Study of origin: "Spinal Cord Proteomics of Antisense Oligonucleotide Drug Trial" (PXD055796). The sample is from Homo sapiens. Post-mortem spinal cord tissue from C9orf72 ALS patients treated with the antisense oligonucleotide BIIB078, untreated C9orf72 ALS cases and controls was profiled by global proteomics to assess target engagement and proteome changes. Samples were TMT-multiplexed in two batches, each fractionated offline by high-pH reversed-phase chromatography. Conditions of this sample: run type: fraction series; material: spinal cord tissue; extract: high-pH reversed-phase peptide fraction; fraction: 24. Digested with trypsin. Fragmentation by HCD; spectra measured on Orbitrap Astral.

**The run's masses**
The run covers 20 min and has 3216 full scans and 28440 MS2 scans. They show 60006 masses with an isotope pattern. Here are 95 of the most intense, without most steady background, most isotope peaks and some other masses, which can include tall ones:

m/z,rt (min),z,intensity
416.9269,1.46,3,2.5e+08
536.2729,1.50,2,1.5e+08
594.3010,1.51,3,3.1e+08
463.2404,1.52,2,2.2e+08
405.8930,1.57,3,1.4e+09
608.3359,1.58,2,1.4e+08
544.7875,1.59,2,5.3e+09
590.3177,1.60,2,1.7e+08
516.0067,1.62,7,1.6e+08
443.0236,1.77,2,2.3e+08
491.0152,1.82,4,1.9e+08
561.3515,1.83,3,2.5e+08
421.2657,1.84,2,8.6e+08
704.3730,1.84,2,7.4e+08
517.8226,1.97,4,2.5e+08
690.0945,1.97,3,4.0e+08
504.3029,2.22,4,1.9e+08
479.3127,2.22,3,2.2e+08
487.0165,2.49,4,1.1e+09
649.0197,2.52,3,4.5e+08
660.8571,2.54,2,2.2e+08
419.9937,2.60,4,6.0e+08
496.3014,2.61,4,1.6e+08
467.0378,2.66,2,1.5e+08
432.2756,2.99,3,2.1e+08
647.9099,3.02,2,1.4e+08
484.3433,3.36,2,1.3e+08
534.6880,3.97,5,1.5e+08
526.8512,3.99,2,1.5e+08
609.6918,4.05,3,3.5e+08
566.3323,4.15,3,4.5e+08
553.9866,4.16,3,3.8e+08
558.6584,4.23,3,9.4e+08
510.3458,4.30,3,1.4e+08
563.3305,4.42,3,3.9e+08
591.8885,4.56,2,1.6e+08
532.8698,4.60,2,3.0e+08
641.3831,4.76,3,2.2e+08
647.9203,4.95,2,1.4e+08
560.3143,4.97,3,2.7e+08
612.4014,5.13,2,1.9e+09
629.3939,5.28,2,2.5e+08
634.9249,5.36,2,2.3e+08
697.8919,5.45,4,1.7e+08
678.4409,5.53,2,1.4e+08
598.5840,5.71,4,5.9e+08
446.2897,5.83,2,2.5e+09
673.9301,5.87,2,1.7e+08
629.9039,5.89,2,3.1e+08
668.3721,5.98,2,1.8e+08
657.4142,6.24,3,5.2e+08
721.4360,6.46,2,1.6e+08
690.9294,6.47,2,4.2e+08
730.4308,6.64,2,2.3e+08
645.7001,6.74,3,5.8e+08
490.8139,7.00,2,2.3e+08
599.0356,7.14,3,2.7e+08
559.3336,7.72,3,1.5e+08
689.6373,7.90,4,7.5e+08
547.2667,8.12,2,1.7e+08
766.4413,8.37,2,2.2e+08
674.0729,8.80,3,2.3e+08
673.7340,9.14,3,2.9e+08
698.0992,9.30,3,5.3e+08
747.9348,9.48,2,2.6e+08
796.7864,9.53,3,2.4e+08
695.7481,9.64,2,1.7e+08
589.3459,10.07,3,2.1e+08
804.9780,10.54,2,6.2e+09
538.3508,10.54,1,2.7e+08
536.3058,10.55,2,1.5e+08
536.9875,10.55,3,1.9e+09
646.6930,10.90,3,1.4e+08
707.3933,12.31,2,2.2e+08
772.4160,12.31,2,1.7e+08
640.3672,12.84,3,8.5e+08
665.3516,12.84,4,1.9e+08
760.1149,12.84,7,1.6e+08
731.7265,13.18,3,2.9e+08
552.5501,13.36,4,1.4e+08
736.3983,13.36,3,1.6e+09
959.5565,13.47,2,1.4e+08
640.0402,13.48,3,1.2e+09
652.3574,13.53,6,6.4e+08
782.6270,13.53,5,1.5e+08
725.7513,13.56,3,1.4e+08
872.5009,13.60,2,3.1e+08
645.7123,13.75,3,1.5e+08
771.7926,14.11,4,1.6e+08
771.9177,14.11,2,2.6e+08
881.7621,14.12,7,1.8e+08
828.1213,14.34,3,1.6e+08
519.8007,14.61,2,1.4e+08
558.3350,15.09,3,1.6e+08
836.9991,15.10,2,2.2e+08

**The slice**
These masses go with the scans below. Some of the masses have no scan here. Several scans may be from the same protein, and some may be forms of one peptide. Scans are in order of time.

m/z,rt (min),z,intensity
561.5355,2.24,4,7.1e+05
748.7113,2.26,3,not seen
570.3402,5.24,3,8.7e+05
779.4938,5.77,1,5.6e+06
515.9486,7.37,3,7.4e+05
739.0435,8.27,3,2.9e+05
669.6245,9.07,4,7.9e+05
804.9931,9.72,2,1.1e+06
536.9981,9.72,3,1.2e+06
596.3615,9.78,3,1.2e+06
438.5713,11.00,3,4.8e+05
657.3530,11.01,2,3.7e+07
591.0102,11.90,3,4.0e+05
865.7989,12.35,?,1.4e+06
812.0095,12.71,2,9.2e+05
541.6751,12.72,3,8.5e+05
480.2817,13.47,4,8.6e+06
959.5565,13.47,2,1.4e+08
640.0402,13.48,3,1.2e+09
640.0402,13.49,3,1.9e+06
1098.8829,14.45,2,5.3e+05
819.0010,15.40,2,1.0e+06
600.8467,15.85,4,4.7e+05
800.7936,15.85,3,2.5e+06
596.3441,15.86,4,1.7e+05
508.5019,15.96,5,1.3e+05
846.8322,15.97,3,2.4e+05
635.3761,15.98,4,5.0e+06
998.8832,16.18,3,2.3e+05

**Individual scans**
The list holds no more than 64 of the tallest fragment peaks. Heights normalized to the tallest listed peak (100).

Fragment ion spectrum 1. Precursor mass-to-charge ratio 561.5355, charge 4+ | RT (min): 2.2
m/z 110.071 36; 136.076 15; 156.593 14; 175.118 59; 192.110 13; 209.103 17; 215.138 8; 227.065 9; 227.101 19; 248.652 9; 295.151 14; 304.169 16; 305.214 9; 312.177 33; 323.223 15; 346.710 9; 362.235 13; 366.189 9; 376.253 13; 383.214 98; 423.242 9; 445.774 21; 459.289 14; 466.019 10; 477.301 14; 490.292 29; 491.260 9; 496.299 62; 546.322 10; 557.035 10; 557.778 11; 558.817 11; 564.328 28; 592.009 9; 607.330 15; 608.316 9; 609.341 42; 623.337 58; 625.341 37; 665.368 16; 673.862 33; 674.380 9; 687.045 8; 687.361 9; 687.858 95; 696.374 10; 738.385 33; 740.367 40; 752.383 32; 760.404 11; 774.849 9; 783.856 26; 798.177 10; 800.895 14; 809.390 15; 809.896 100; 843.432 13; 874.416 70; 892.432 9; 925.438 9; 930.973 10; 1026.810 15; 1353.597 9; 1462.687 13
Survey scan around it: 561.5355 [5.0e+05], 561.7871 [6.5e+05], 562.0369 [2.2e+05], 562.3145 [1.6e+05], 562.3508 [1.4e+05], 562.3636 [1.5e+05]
Potential peptides:
  [+304.2071]-ATSLGRPEEEEDELAHR (prob. 99%)
Source protein: Oxygen-dependent coproporphyrinogen-III oxidase, mitochondrial (CPOX, P36551)
Assignments: 809.90 b(12)^2, 383.21 y(3), 687.86 b(10)^2, 874.42 b(13)^2, 496.30 y(4), 175.12 y(1), 623.34 b(9)^2, 740.37 y(6), 625.34 y(5), 110.07 Imm-H, 312.18 y(2), 752.38 b(11)^2, 564.33 b(3), 783.86 y(13)^2, 445.77 b(6)^2, 227.10 internal-PE, 209.10 internal-AH, 304.17 y(5)-18^2, 607.33 y(5)-18, 295.15 y(2)-17, 156.59 y(2)^2, 459.29 b(2)-18, 800.90 b(12)-18^2, 477.30 b(2), 192.11 y(3)^2, 376.25 b(1), 558.82 b(8)^2, 557.04 precursor-18^4, 546.32 b(3)-18, 930.97 b(14)^2, 305.21 intact tag, 774.85 y(13)-18^2, 366.19 y(3)-17, 248.65 y(4)^2, 1353.60 y(11), 608.32 y(5)-17, 925.44 y(16)-18^2

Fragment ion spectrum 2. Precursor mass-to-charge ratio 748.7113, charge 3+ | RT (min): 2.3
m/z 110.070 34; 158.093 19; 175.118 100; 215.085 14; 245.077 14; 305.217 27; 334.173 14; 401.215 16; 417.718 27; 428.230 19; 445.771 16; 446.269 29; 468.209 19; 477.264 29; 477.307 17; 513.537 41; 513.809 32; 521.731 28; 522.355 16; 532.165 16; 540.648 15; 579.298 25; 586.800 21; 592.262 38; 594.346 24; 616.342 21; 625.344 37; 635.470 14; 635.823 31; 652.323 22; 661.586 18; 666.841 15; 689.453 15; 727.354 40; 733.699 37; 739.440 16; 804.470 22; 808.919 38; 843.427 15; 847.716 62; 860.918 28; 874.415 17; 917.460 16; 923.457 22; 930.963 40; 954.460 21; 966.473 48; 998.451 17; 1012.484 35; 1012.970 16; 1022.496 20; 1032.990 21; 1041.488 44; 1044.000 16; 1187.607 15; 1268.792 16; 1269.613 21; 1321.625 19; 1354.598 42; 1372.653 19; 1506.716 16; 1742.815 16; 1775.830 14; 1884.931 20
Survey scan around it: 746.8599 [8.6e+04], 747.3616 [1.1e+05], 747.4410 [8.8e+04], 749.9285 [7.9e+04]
Potential peptides:
  [+304.2071]-ATSLGRPEEEEDELAHR at M+1 (prob. 99%)
Source protein: Oxygen-dependent coproporphyrinogen-III oxidase, mitochondrial (CPOX, P36551)
Assignments: 175.12 y(1), 966.47 b(15)^2, 930.96 b(14)^2, 625.34 y(5), 110.07 Imm-H, 446.27 b(6)^2 iso1, 158.09 y(1)-17, 998.45 y(8), 874.42 b(13)^2, 445.77 b(6)^2

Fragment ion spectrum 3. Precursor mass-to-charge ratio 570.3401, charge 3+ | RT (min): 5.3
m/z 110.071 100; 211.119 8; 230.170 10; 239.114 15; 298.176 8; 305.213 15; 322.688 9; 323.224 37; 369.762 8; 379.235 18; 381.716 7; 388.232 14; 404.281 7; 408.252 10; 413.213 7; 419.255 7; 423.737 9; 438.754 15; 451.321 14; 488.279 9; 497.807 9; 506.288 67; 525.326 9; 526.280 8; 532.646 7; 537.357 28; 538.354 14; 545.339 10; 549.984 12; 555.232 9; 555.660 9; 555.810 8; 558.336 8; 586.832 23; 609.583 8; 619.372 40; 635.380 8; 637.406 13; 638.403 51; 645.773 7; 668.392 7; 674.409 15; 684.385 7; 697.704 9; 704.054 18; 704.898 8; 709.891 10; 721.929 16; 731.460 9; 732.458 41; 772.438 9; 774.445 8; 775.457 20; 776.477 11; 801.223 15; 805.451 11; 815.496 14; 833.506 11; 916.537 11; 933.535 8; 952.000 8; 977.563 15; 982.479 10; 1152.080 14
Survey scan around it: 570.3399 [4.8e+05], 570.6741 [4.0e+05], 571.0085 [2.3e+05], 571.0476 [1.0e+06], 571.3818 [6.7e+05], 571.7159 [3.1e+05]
Potential peptides: unidentified

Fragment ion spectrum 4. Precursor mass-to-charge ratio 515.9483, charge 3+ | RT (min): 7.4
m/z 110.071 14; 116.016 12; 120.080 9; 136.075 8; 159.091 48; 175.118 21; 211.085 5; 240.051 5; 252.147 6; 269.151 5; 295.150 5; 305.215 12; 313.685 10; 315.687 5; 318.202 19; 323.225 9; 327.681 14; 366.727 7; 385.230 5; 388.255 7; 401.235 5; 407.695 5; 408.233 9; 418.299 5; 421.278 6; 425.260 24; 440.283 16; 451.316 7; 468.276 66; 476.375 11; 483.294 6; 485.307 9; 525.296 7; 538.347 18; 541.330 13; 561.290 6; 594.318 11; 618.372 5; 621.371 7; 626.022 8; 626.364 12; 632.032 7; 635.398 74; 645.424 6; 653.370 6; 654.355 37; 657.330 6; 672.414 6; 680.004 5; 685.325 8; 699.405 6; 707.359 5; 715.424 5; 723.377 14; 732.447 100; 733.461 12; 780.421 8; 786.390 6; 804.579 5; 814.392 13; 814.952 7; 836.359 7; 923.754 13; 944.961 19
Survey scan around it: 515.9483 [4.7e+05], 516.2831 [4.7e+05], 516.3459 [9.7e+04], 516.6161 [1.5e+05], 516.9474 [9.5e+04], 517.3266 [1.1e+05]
Potential peptides:
  [+304.2071]-YWC[+57.0215]PPLLHR (prob. 99%)
Source protein: Nucleoporin NUP188 (NUP188, Q5SRE5)
Assignments: 732.45 y(6), 635.40 y(5), 468.28 b(1), 159.09 Imm-W, 654.36 b(2), 425.26 y(3), 175.12 y(1), 318.20 y(5)^2, 538.35 y(4), 440.28 a(1), 110.07 Imm-H, 814.39 b(3), 305.22 intact tag, 626.36 a(2), 408.23 y(3)-17, 136.08 Imm-Y, 366.73 y(6)^2, 786.39 a(3), 421.28 internal-PPLL, 715.42 y(6)-17, 618.37 y(5)-17, 295.15 y(2)-17

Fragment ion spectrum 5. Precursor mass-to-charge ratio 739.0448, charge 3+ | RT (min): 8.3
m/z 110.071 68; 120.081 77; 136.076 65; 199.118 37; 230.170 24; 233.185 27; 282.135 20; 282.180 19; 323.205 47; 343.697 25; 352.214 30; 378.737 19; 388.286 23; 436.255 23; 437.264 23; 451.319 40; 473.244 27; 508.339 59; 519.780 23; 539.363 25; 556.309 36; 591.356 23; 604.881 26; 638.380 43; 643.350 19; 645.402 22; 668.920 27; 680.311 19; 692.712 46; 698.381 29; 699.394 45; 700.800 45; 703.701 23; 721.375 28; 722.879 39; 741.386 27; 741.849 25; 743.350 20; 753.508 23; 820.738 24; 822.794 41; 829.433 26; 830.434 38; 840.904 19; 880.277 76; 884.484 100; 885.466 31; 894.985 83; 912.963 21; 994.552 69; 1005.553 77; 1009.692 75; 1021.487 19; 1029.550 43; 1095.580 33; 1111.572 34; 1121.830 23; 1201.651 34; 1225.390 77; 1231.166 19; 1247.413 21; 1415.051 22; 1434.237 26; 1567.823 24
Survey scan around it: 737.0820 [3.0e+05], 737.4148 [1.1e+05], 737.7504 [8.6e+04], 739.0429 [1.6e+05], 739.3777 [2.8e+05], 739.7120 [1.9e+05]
Potential peptides:
  [+304.2071]-MVYMFQYDSTHGK[+304.2071] (prob. 99%)
Source protein: Glyceraldehyde-3-phosphate dehydrogenase (GAPDH, P04406)
Assignments: 120.08 Imm-F, 110.07 Imm-H, 136.08 Imm-Y, 508.34 y(2), 323.21 y(3)^2, 451.32 y(1), 1111.57 y(7), 698.38 b(3), 829.43 b(4), 436.26 b(1), 645.40 y(3), 840.90 y(11)^2

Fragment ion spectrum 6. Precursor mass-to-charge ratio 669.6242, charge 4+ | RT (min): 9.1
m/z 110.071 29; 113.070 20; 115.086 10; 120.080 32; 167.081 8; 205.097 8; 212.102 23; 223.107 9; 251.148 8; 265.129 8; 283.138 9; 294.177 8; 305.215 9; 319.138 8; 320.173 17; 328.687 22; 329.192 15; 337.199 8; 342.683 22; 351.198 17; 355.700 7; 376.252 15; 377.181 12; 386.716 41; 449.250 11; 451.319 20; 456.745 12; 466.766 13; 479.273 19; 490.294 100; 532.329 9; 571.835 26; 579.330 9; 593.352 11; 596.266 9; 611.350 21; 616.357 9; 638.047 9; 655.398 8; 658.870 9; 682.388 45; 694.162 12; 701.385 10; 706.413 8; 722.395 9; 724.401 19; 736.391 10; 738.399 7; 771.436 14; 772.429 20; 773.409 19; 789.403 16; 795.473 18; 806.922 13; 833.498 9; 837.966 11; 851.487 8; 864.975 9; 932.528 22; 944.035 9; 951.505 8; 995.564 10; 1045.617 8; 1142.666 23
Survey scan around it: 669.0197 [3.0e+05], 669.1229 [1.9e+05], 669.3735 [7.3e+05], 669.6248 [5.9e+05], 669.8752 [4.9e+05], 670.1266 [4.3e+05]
Potential peptides:
  [+304.2071]-ANPNARALN[+0.9840]GFTPLHIAC[+57.0215]K[+304.2071] at M+1 (prob. 90%)
Source protein: Ankyrin-2 (ANK2, Q01484)
Assignments: 490.29 b(2), 682.39 y(3), 120.08 Imm-F, 110.07 Imm-H, 571.84 y(7)^2, 1142.67 y(7), 212.10 internal-NP, 932.53 y(5), 611.35 y(2), 451.32 y(1), 772.43 b(5), 724.40 y(10)^2, 773.41 y(11)-17^2, 795.47 y(4), 376.25 b(1), 466.77 y(5)^2, 806.92 b(13)-17^2, 449.25 internal-TPLH, 701.39 b(4), 864.98 y(13)-18^2, 305.22 intact tag, 283.14 internal-PNA, 251.15 internal-LH, 205.10 internal-GF, 1045.62 y(6)

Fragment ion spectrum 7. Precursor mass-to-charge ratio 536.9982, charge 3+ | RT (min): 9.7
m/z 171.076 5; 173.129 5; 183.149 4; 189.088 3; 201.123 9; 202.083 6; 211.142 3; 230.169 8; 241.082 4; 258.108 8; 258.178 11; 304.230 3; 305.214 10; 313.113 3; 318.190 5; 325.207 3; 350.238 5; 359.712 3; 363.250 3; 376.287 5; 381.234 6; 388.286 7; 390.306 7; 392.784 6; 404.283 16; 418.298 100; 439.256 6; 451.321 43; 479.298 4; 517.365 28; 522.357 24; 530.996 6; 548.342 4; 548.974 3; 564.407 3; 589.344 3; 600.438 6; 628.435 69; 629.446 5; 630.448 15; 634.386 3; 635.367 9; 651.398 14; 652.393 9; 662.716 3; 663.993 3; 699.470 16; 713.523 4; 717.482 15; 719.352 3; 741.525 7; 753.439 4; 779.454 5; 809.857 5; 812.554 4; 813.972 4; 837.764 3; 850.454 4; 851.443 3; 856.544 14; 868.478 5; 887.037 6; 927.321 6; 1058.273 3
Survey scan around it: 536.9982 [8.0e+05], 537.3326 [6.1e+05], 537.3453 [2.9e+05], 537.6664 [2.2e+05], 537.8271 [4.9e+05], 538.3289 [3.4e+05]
Potential peptides:
  [+304.2071]-LPLLDTNSK[+304.2071] (prob. 99%)
Source protein: Maestro heat-like repeat-containing protein family member 1 (MROH1, Q8NDA8)
Assignments: 418.30 b(1), 628.44 b(3), 451.32 y(1), 856.54 b(5), 305.21 intact tag, 652.39 y(3), 635.37 y(3)-17, 390.31 a(1), 741.53 b(4), 600.44 a(3), 202.08 internal-NS, 439.26 internal-PLLD, 531.00 precursor-18^3, 318.19 y(3)-17^2, 868.48 y(5), 713.52 a(4), 850.45 y(5)-18, 753.44 y(4), 183.15 internal-PL-28, 211.14 internal-PL, 851.44 y(5)-17, 634.39 y(3)-18

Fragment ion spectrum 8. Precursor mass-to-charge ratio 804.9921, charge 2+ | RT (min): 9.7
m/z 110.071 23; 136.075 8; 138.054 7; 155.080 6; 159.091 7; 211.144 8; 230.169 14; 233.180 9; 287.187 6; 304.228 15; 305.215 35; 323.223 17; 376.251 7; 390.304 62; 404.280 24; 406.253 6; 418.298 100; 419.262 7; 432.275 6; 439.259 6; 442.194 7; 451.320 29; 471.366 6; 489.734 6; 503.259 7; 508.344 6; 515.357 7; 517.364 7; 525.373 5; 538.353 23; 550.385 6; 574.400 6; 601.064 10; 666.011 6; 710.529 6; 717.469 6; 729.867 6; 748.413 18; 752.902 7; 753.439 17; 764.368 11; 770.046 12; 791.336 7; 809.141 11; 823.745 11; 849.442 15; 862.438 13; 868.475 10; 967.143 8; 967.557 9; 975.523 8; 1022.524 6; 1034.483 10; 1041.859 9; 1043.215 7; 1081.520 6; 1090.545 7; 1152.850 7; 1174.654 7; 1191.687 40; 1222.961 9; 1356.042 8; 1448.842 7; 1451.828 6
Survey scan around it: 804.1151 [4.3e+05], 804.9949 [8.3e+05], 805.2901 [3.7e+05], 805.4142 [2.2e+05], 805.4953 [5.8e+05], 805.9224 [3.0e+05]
Same neutral mass as scan 7, at another charge and at about the same time. Recurring here: that scan's b(1), y(1), y(4) and y(5).
Potential peptides:
  [+304.2071]-LPLLDTNSK[+304.2071] (prob. 98%)
Source protein: Maestro heat-like repeat-containing protein family member 1 (MROH1, Q8NDA8)
Assignments: 418.30 b(1), 390.30 a(1), 1191.69 y(8), 305.22 intact tag, 451.32 y(1), 538.35 y(2), 753.44 y(4), 868.48 y(5), 515.36 b(2), 1174.65 y(8)-17

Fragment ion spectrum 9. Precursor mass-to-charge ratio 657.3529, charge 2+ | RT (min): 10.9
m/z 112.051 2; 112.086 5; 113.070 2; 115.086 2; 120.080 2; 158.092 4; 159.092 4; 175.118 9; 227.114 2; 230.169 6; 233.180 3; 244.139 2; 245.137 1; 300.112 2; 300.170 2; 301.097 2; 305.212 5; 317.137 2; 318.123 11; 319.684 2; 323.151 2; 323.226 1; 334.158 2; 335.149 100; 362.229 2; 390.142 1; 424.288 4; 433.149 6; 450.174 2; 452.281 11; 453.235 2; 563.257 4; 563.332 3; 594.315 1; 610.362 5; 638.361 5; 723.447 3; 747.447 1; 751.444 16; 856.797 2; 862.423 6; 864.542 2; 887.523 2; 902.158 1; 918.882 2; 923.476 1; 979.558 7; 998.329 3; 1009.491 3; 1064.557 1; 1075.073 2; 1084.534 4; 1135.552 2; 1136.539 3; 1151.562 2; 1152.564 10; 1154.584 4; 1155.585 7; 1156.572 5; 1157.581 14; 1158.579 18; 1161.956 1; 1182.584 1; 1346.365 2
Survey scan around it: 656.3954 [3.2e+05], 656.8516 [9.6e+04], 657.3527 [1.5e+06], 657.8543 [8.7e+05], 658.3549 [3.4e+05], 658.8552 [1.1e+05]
Potential peptides:
  [+304.2071]-FWLIDC[+57.0215]R (prob. 99%)
Source protein: Ankyrin-2 (ANK2, Q01484)
Assignments: 335.15 y(2), 751.44 b(3), 452.28 b(1), 318.12 y(2)-17, 175.12 y(1), 979.56 b(5), 862.42 y(6), 433.15 y(3)-17, 112.09 Imm-R-17, 305.21 intact tag, 638.36 b(2), 610.36 a(2), 158.09 y(1)-17, 159.09 Imm-W, 563.26 y(4), 424.29 a(1), 723.45 a(3), 450.17 y(3), 864.54 b(4), 300.17 internal-WL, 317.14 y(2)-18, 120.08 Imm-F

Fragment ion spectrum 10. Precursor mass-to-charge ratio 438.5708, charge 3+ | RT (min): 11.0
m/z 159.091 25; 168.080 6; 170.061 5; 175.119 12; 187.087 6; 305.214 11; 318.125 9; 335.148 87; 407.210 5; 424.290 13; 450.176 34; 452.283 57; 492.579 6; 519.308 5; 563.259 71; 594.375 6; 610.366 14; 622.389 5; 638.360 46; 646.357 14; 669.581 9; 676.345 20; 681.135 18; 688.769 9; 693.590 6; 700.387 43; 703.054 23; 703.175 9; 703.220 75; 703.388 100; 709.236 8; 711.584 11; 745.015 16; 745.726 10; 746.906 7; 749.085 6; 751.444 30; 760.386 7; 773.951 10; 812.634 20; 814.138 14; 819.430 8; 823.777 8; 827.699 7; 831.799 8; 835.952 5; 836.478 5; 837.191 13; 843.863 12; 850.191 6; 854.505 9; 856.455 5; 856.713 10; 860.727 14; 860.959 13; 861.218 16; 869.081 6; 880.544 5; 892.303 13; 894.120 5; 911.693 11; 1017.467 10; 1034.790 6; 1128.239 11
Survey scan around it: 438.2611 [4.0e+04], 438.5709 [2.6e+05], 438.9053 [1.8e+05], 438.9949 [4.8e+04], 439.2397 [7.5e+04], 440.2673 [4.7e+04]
Same neutral mass as scan 9, at another charge and at about the same time. Recurring here: scan 9's b(1), b(2), b(3), y(1), y(2), y(3) and y(4).
Potential peptides:
  [+304.2071]-FWLIDC[+57.0215]R (prob. 99%)
Source protein: Ankyrin-2 (ANK2, Q01484)
Assignments: 335.15 y(2), 563.26 y(4), 452.28 b(1), 638.36 b(2), 450.18 y(3), 751.44 b(3), 159.09 Imm-W, 676.35 y(5), 610.37 a(2), 424.29 a(1), 175.12 y(1), 305.21 intact tag, 318.13 y(2)-17, 168.08 y(2)^2

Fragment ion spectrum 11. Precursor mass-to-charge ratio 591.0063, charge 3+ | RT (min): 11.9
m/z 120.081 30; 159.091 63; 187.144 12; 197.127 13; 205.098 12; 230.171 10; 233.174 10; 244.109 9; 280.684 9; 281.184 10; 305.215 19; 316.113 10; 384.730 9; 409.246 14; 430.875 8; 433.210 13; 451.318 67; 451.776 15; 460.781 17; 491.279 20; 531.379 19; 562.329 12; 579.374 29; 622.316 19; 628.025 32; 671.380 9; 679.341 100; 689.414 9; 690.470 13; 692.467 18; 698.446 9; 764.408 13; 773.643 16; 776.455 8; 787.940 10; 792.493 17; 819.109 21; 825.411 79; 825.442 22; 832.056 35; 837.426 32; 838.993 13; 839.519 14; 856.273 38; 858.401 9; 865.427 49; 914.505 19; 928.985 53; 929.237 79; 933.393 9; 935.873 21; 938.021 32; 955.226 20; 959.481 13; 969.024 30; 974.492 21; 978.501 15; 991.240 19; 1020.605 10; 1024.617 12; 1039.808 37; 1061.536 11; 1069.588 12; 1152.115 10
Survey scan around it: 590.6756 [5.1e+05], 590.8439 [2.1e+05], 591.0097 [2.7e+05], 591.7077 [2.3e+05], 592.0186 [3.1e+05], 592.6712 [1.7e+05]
Potential peptides:
  [+304.2071]-DAMGWLTLQK[+304.2071] (prob. 99%)
Source protein: Nesprin-2 (SYNE2, Q8WXH0)
Assignments: 679.34 b(4), 451.32 y(1), 159.09 Imm-W, 865.43 b(5), 837.43 a(5), 579.37 y(2), 491.28 b(2), 305.22 intact tag, 622.32 b(3), 692.47 y(3), 978.50 b(6), 1061.54 b(7)-18

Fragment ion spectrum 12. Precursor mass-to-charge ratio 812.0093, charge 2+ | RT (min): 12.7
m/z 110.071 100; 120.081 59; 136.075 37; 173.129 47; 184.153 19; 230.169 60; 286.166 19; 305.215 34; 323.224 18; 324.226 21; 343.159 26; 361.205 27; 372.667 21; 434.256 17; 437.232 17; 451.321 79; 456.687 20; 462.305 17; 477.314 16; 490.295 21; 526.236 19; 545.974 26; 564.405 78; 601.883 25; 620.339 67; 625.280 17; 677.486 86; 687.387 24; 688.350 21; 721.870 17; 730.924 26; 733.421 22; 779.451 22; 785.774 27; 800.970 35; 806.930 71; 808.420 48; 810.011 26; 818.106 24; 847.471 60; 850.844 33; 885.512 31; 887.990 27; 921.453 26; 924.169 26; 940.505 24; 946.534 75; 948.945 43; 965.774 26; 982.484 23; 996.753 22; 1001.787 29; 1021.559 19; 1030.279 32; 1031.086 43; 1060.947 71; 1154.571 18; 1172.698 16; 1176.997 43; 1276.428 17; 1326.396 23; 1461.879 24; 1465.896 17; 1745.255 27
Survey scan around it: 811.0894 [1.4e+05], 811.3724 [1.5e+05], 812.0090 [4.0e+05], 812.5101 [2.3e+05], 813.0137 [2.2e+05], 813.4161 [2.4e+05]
Potential peptides:
  [+304.2071]-WEINVIIK[+304.2071] (prob. 98%)
Source protein: Intermembrane lipid transfer protein VPS13A (VPS13A, Q96RL7)
Assignments: 677.49 y(3), 451.32 y(1), 564.41 y(2), 946.53 b(5), 620.34 b(2), 847.47 b(4), 305.22 intact tag, 733.42 b(3), 1172.70 b(7)

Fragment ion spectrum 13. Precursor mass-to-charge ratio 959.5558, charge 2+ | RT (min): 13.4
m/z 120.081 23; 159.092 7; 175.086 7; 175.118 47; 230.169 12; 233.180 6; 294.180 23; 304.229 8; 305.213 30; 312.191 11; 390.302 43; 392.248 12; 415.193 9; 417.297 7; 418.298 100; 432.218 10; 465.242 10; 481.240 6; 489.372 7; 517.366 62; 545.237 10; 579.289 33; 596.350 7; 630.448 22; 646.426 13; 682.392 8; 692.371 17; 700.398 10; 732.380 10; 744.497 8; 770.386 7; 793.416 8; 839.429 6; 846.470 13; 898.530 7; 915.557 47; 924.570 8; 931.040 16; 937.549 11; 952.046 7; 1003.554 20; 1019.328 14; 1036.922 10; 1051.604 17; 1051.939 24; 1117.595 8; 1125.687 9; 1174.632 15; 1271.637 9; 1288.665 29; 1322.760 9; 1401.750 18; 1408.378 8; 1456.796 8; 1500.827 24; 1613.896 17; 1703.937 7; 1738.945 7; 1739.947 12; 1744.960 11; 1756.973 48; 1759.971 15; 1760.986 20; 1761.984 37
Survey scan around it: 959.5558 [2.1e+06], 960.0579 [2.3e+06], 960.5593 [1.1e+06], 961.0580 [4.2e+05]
Potential peptides:
  [+304.2071]-LVINGNPITIFQER (prob. 99%)
Source protein: Glyceraldehyde-3-phosphate dehydrogenase (GAPDH, P04406)
Assignments: 418.30 b(1), 517.37 b(2), 915.56 b(6), 175.12 y(1), 390.30 a(1), 579.29 y(4), 305.21 intact tag, 1288.67 y(11), 1500.83 y(13), 120.08 Imm-F, 294.18 internal-PIT-18, 630.45 b(3), 1003.55 y(8), 1401.75 y(12), 692.37 y(5), 1174.63 y(10), 312.19 internal-PIT, 700.40 internal-PITIFQ, 432.22 y(3), 415.19 y(3)-17, 1271.64 y(11)-17, 1125.69 b(8), 744.50 b(4), 1117.60 y(9), 793.42 y(6), 898.53 b(6)-17, 489.37 a(2)

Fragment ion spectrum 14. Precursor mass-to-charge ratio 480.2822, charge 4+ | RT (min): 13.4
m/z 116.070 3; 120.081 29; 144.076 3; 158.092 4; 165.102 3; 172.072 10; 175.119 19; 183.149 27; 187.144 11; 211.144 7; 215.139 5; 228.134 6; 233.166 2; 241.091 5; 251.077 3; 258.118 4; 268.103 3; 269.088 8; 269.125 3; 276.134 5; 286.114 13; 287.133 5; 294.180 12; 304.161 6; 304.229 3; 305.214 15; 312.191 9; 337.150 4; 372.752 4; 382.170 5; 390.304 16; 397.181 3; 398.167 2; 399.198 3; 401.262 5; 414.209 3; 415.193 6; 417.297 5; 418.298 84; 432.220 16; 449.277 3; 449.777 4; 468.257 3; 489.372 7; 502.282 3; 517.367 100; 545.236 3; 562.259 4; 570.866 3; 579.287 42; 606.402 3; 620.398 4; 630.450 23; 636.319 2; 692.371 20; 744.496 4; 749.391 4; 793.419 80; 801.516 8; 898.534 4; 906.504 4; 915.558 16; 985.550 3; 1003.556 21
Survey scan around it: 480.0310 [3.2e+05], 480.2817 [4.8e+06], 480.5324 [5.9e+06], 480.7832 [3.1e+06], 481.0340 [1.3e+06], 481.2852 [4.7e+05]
Same neutral mass as scan 13, in a different charge state and at about the same time. Recurring here: scan 13's b(4), b(6), y(1), y(3), y(4), y(5), y(6) and y(8).
Potential peptides:
  [+304.2071]-LVINGNPITIFQER (prob. 99%)
Source protein: Glyceraldehyde-3-phosphate dehydrogenase (GAPDH, P04406)
Assignments: 517.37 b(2), 418.30 b(1), 793.42 y(6), 579.29 y(4), 120.08 Imm-F, 183.15 internal-PI-28, 630.45 b(3), 1003.56 y(8), 692.37 y(5), 175.12 y(1), 390.30 a(1), 432.22 y(3), 915.56 b(6), 305.21 intact tag, 286.11 internal-NGN, 294.18 internal-PIT-18, 187.14 internal-IT-28, 172.07 internal-NG, 312.19 internal-PIT, 801.52 b(5), 211.14 internal-PI, 489.37 a(2), 228.13 internal-IN, 304.16 y(2), 415.19 y(3)-17, 287.13 y(2)-17, 215.14 internal-IT, 276.13 internal-FQ, 906.50 y(7), 158.09 y(1)-17, 898.53 b(6)-17, 744.50 b(4), 562.26 y(4)-17, 502.28 y(8)^2, 399.20 internal-INGN, 269.13 internal-GNP, 144.08 internal-NG-28, 985.55 y(8)-18, 414.21 y(3)-18, 636.32 y(11)-17^2

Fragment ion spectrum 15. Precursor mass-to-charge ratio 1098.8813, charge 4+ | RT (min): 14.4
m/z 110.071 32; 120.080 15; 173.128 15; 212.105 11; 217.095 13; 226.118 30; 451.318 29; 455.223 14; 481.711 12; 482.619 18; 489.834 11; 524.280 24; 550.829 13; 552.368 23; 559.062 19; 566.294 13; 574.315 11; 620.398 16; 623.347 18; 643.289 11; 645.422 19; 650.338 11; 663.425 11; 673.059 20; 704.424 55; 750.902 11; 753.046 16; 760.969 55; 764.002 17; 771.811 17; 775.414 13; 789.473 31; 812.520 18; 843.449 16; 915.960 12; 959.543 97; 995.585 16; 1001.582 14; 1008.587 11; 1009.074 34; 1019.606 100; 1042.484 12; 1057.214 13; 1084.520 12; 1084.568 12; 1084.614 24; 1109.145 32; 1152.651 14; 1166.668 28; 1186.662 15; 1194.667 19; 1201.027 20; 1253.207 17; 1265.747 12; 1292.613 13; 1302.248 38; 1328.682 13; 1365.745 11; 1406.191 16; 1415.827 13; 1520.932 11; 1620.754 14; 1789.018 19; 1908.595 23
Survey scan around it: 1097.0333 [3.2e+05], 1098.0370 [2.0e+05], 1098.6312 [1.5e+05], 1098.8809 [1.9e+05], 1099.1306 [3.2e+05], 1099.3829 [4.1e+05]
Potential peptides:
  [+304.2071]-IK[+304.2071]QDSNLIGPEGGVLSSTVVPQVQAVFPEGALTK[+304.2071] at M+1 (prob. 90%)
Source protein: Ankyrin-2 (ANK2, Q01484)
Assignments: 1019.61 y(7), 959.54 b(13)^2, 760.97 b(8)^2, 704.42 b(7)^2, 1302.25 b(20)^2, 1009.07 b(14)^2, 1109.15 b(16)^2, 789.47 b(9)^2, 226.12 internal-PQ, 451.32 y(1), 1166.67 y(8), 524.28 internal-PQVQA, 552.37 y(2), 1194.67 b(18)-17^2, 1789.02 y(14), 623.35 internal-PQVQAV, 120.08 Imm-F, 1152.65 b(17)^2, 1001.58 y(7)-18, 1265.75 y(9), 489.83 b(3)^2, 1520.93 b(8)

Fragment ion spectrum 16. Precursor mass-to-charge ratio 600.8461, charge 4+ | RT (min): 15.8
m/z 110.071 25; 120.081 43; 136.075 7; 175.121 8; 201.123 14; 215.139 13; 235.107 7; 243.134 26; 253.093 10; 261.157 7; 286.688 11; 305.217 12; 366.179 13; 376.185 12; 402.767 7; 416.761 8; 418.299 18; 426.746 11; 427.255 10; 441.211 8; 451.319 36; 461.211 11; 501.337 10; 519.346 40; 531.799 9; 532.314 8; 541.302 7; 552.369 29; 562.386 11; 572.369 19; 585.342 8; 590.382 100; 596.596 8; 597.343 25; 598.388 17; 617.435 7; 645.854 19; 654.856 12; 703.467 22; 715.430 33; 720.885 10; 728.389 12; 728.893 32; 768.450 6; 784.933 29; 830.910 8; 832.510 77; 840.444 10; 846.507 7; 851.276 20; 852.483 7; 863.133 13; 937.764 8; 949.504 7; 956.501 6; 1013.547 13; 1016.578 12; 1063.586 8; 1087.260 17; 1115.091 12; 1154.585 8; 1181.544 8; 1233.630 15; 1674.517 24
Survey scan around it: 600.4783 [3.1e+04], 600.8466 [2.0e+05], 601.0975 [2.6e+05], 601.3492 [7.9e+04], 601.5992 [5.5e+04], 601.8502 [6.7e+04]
Potential peptides:
  [+304.2071]-LTAIELFDILDHYTK[+304.2071] (prob. 99%)
Source protein: 2-hydroxyacylsphingosine 1-beta-galactosyltransferase (UGT8, Q16880)
Assignments: 590.38 b(3), 832.51 b(5), 120.08 Imm-F, 519.35 b(2), 451.32 y(1), 715.43 y(3), 784.93 y(10)^2, 552.37 y(2), 243.13 internal-IE, 110.07 Imm-H, 597.34 y(7)^2, 703.47 b(4), 572.37 b(3)-18, 645.85 y(8)-18^2, 418.30 b(1), 366.18 internal-LDH, 215.14 internal-IE-28, 376.19 internal-LFD, 305.22 intact tag, 654.86 y(8)^2, 728.39 y(9)^2, 562.39 a(3), 426.75 y(4)^2, 840.44 y(11)-18^2, 253.09 internal-DH, 501.34 b(2)-18, 427.26 internal-AIEL, 531.80 y(6)-18^2, 596.60 precursor-17^4, 1063.59 y(6)-17, 852.48 y(4), 949.50 y(5)-18, 136.08 Imm-Y, 261.16 internal-LF

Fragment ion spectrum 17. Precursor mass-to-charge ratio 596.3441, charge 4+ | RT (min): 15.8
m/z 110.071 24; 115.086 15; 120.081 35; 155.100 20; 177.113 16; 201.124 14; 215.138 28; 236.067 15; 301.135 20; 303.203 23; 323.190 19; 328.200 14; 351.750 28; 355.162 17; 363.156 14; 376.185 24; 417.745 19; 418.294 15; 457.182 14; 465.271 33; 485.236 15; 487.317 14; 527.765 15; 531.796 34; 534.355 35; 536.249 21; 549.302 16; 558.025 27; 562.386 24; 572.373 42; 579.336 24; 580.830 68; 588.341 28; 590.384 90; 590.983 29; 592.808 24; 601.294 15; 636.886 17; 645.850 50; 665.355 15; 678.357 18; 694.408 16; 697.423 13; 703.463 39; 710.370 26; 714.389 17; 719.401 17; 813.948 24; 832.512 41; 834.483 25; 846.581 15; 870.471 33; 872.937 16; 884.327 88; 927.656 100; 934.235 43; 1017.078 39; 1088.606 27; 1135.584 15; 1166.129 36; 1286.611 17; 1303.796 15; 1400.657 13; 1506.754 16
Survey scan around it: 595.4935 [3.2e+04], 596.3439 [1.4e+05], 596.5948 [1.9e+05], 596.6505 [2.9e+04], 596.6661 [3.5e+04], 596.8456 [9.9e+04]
Against scan 16, this peptide measures about 18.01 Da lighter. Shared peaks include that scan's b(1), b(3), b(4) and b(5). Shifted by that mass, divided by the ion's charge: that scan's y(2) to 534.36, y(3) to 697.42, y(4) to 834.48, y(4)^2 to 417.75, y(7)^2 to 588.34.
Potential peptides:
  [+304.2071]-LTAIELFDILDHYT[-18.0106]K[+304.2071] (prob. 90%)
Source protein: 2-hydroxyacylsphingosine 1-beta-galactosyltransferase (UGT8, Q16880)
Assignments: 590.38 b(3), 645.85 y(8)^2, 572.37 b(3)-18, 832.51 b(5), 703.46 b(4), 120.08 Imm-F, 534.36 y(2), 531.80 y(6)^2, 588.34 y(7)^2, 710.37 y(9)-18^2, 834.48 y(4), 562.39 a(3), 376.19 internal-LFD, 110.07 Imm-H, 579.34 y(7)-18^2, 417.75 y(4)^2, 719.40 y(9)^2, 418.29 b(1), 697.42 y(3)

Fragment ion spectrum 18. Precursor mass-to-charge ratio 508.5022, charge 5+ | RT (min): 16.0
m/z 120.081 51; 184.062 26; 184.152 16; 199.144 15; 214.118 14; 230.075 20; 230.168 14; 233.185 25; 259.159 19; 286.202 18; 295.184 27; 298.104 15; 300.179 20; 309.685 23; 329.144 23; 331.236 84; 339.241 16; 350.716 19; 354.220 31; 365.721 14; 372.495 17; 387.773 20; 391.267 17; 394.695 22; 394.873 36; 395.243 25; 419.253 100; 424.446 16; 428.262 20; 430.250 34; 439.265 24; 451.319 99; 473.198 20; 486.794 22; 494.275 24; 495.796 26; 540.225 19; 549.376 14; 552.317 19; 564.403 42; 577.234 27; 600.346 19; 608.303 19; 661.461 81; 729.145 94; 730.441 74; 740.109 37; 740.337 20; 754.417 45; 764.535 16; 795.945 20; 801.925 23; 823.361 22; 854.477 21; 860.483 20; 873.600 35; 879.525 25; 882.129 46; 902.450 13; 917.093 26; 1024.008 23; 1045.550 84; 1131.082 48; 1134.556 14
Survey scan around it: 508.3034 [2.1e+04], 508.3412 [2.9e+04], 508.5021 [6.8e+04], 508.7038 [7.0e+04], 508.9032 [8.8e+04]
Potential peptides:
  [+304.2071]-NPTLFIFAENDVVIPLK[+304.2071] (prob. 90%)
Source protein: Carboxymethylenebutenolidase homolog (CMBL, Q96DG6)
Assignments: 419.25 b(1), 451.32 y(1), 331.24 y(3)^2, 661.46 y(3), 730.44 b(4), 120.08 Imm-F, 564.40 y(2), 873.60 y(5), 329.14 internal-NDV, 860.48 b(5)-17, 387.77 y(4)^2, 391.27 a(1)

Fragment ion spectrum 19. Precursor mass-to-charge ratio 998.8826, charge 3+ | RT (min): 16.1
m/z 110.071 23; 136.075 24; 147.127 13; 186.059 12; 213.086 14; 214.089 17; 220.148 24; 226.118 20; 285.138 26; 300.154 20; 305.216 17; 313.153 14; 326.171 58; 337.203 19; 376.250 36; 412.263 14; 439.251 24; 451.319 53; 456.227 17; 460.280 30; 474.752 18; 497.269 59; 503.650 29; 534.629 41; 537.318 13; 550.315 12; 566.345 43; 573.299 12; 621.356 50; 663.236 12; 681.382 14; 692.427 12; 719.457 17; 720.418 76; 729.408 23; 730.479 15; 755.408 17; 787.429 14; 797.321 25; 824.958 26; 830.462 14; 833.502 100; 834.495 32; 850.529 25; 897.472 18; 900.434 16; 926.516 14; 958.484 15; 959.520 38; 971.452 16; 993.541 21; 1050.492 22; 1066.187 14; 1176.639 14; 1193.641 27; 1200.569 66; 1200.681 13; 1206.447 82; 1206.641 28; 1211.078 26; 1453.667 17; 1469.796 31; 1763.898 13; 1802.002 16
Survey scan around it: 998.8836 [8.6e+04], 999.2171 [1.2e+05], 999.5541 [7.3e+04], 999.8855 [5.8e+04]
Potential peptides:
  [+304.2071]-ASSAVLC[+57.0215]LSYLPDILVTGTYDK[+304.2071] (prob. 99%)
Source protein: F-box/WD repeat-containing protein 9 (FBXW9, Q5XUX1)
Assignments: 833.50 b(6), 720.42 b(5), 326.17 internal-LPD, 451.32 y(1), 621.36 b(4), 566.35 y(2), 376.25 b(1), 1469.80 b(11), 1193.64 b(9), 136.08 Imm-Y, 439.25 internal-LPDI, 729.41 y(3), 993.54 b(7), 305.22 intact tag, 1802.00 y(13), 830.46 y(4), 1200.68 y(8), 550.32 b(3), 692.43 a(5)

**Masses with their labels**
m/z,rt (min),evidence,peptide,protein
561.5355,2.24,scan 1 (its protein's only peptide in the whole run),[+304.2071]-ATSLGRPEEEEDELAHR,CPOX (rests on one peptide)
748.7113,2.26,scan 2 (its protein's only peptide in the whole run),[+304.2071]-ATSLGRPEEEEDELAHR at M+1,CPOX (rests on one peptide)
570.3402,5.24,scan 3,unknown,-
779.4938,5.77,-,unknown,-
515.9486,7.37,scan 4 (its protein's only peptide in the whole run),[+304.2071]-YWC[+57.0215]PPLLHR,NUP188 (rests on one peptide)
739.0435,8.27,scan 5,[+304.2071]-MVYMFQYDSTHGK[+304.2071],GAPDH
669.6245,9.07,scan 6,[+304.2071]-ANPNARALN[+0.9840]GFTPLHIAC[+57.0215]K[+304.2071] at M+1,ANK2
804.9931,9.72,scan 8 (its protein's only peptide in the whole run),[+304.2071]-LPLLDTNSK[+304.2071],MROH1 (rests on one peptide)
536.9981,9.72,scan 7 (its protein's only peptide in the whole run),[+304.2071]-LPLLDTNSK[+304.2071],MROH1 (rests on one peptide)
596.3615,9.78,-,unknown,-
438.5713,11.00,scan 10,[+304.2071]-FWLIDC[+57.0215]R,ANK2
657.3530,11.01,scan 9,[+304.2071]-FWLIDC[+57.0215]R,ANK2
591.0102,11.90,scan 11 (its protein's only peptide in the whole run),[+304.2071]-DAMGWLTLQK[+304.2071],SYNE2 (rests on one peptide)
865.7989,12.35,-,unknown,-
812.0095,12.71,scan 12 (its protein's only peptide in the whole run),[+304.2071]-WEINVIIK[+304.2071],VPS13A (rests on one peptide)
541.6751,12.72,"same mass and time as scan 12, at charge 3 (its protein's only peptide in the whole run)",[+304.2071]-WEINVIIK[+304.2071],VPS13A (rests on one peptide)
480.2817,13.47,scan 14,[+304.2071]-LVINGNPITIFQER,GAPDH
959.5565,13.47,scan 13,[+304.2071]-LVINGNPITIFQER,GAPDH
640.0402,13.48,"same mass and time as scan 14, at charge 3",[+304.2071]-LVINGNPITIFQER,GAPDH
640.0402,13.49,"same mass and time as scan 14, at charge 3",[+304.2071]-LVINGNPITIFQER,GAPDH
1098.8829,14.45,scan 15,[+304.2071]-IK[+304.2071]QDSNLIGPEGGVLSSTVVPQVQAVFPEGALTK[+304.2071] at M+1,ANK2
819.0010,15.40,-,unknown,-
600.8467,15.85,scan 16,[+304.2071]-LTAIELFDILDHYTK[+304.2071],UGT8
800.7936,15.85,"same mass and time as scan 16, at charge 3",[+304.2071]-LTAIELFDILDHYTK[+304.2071],UGT8
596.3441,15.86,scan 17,[+304.2071]-LTAIELFDILDHYT[-18.0106]K[+304.2071],UGT8
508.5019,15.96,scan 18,[+304.2071]-NPTLFIFAENDVVIPLK[+304.2071],CMBL
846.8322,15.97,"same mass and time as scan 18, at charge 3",[+304.2071]-NPTLFIFAENDVVIPLK[+304.2071],CMBL
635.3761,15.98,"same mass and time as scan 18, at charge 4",[+304.2071]-NPTLFIFAENDVVIPLK[+304.2071],CMBL
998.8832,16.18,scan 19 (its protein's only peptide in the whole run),[+304.2071]-ASSAVLC[+57.0215]LSYLPDILVTGTYDK[+304.2071],FBXW9 (rests on one peptide)

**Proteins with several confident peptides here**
- Scans 5, 13 and 14: 2 peptides of Glyceraldehyde-3-phosphate dehydrogenase (GAPDH, P04406). These scans cover residues 43-55 and 67-80 of its 335 residues.
- Scans 6, 9, 10 and 15: 3 peptides of Ankyrin-2 (ANK2, Q01484). These scans cover residues 389-407, 1157-1190 and 1299-1305 of its 3957 residues.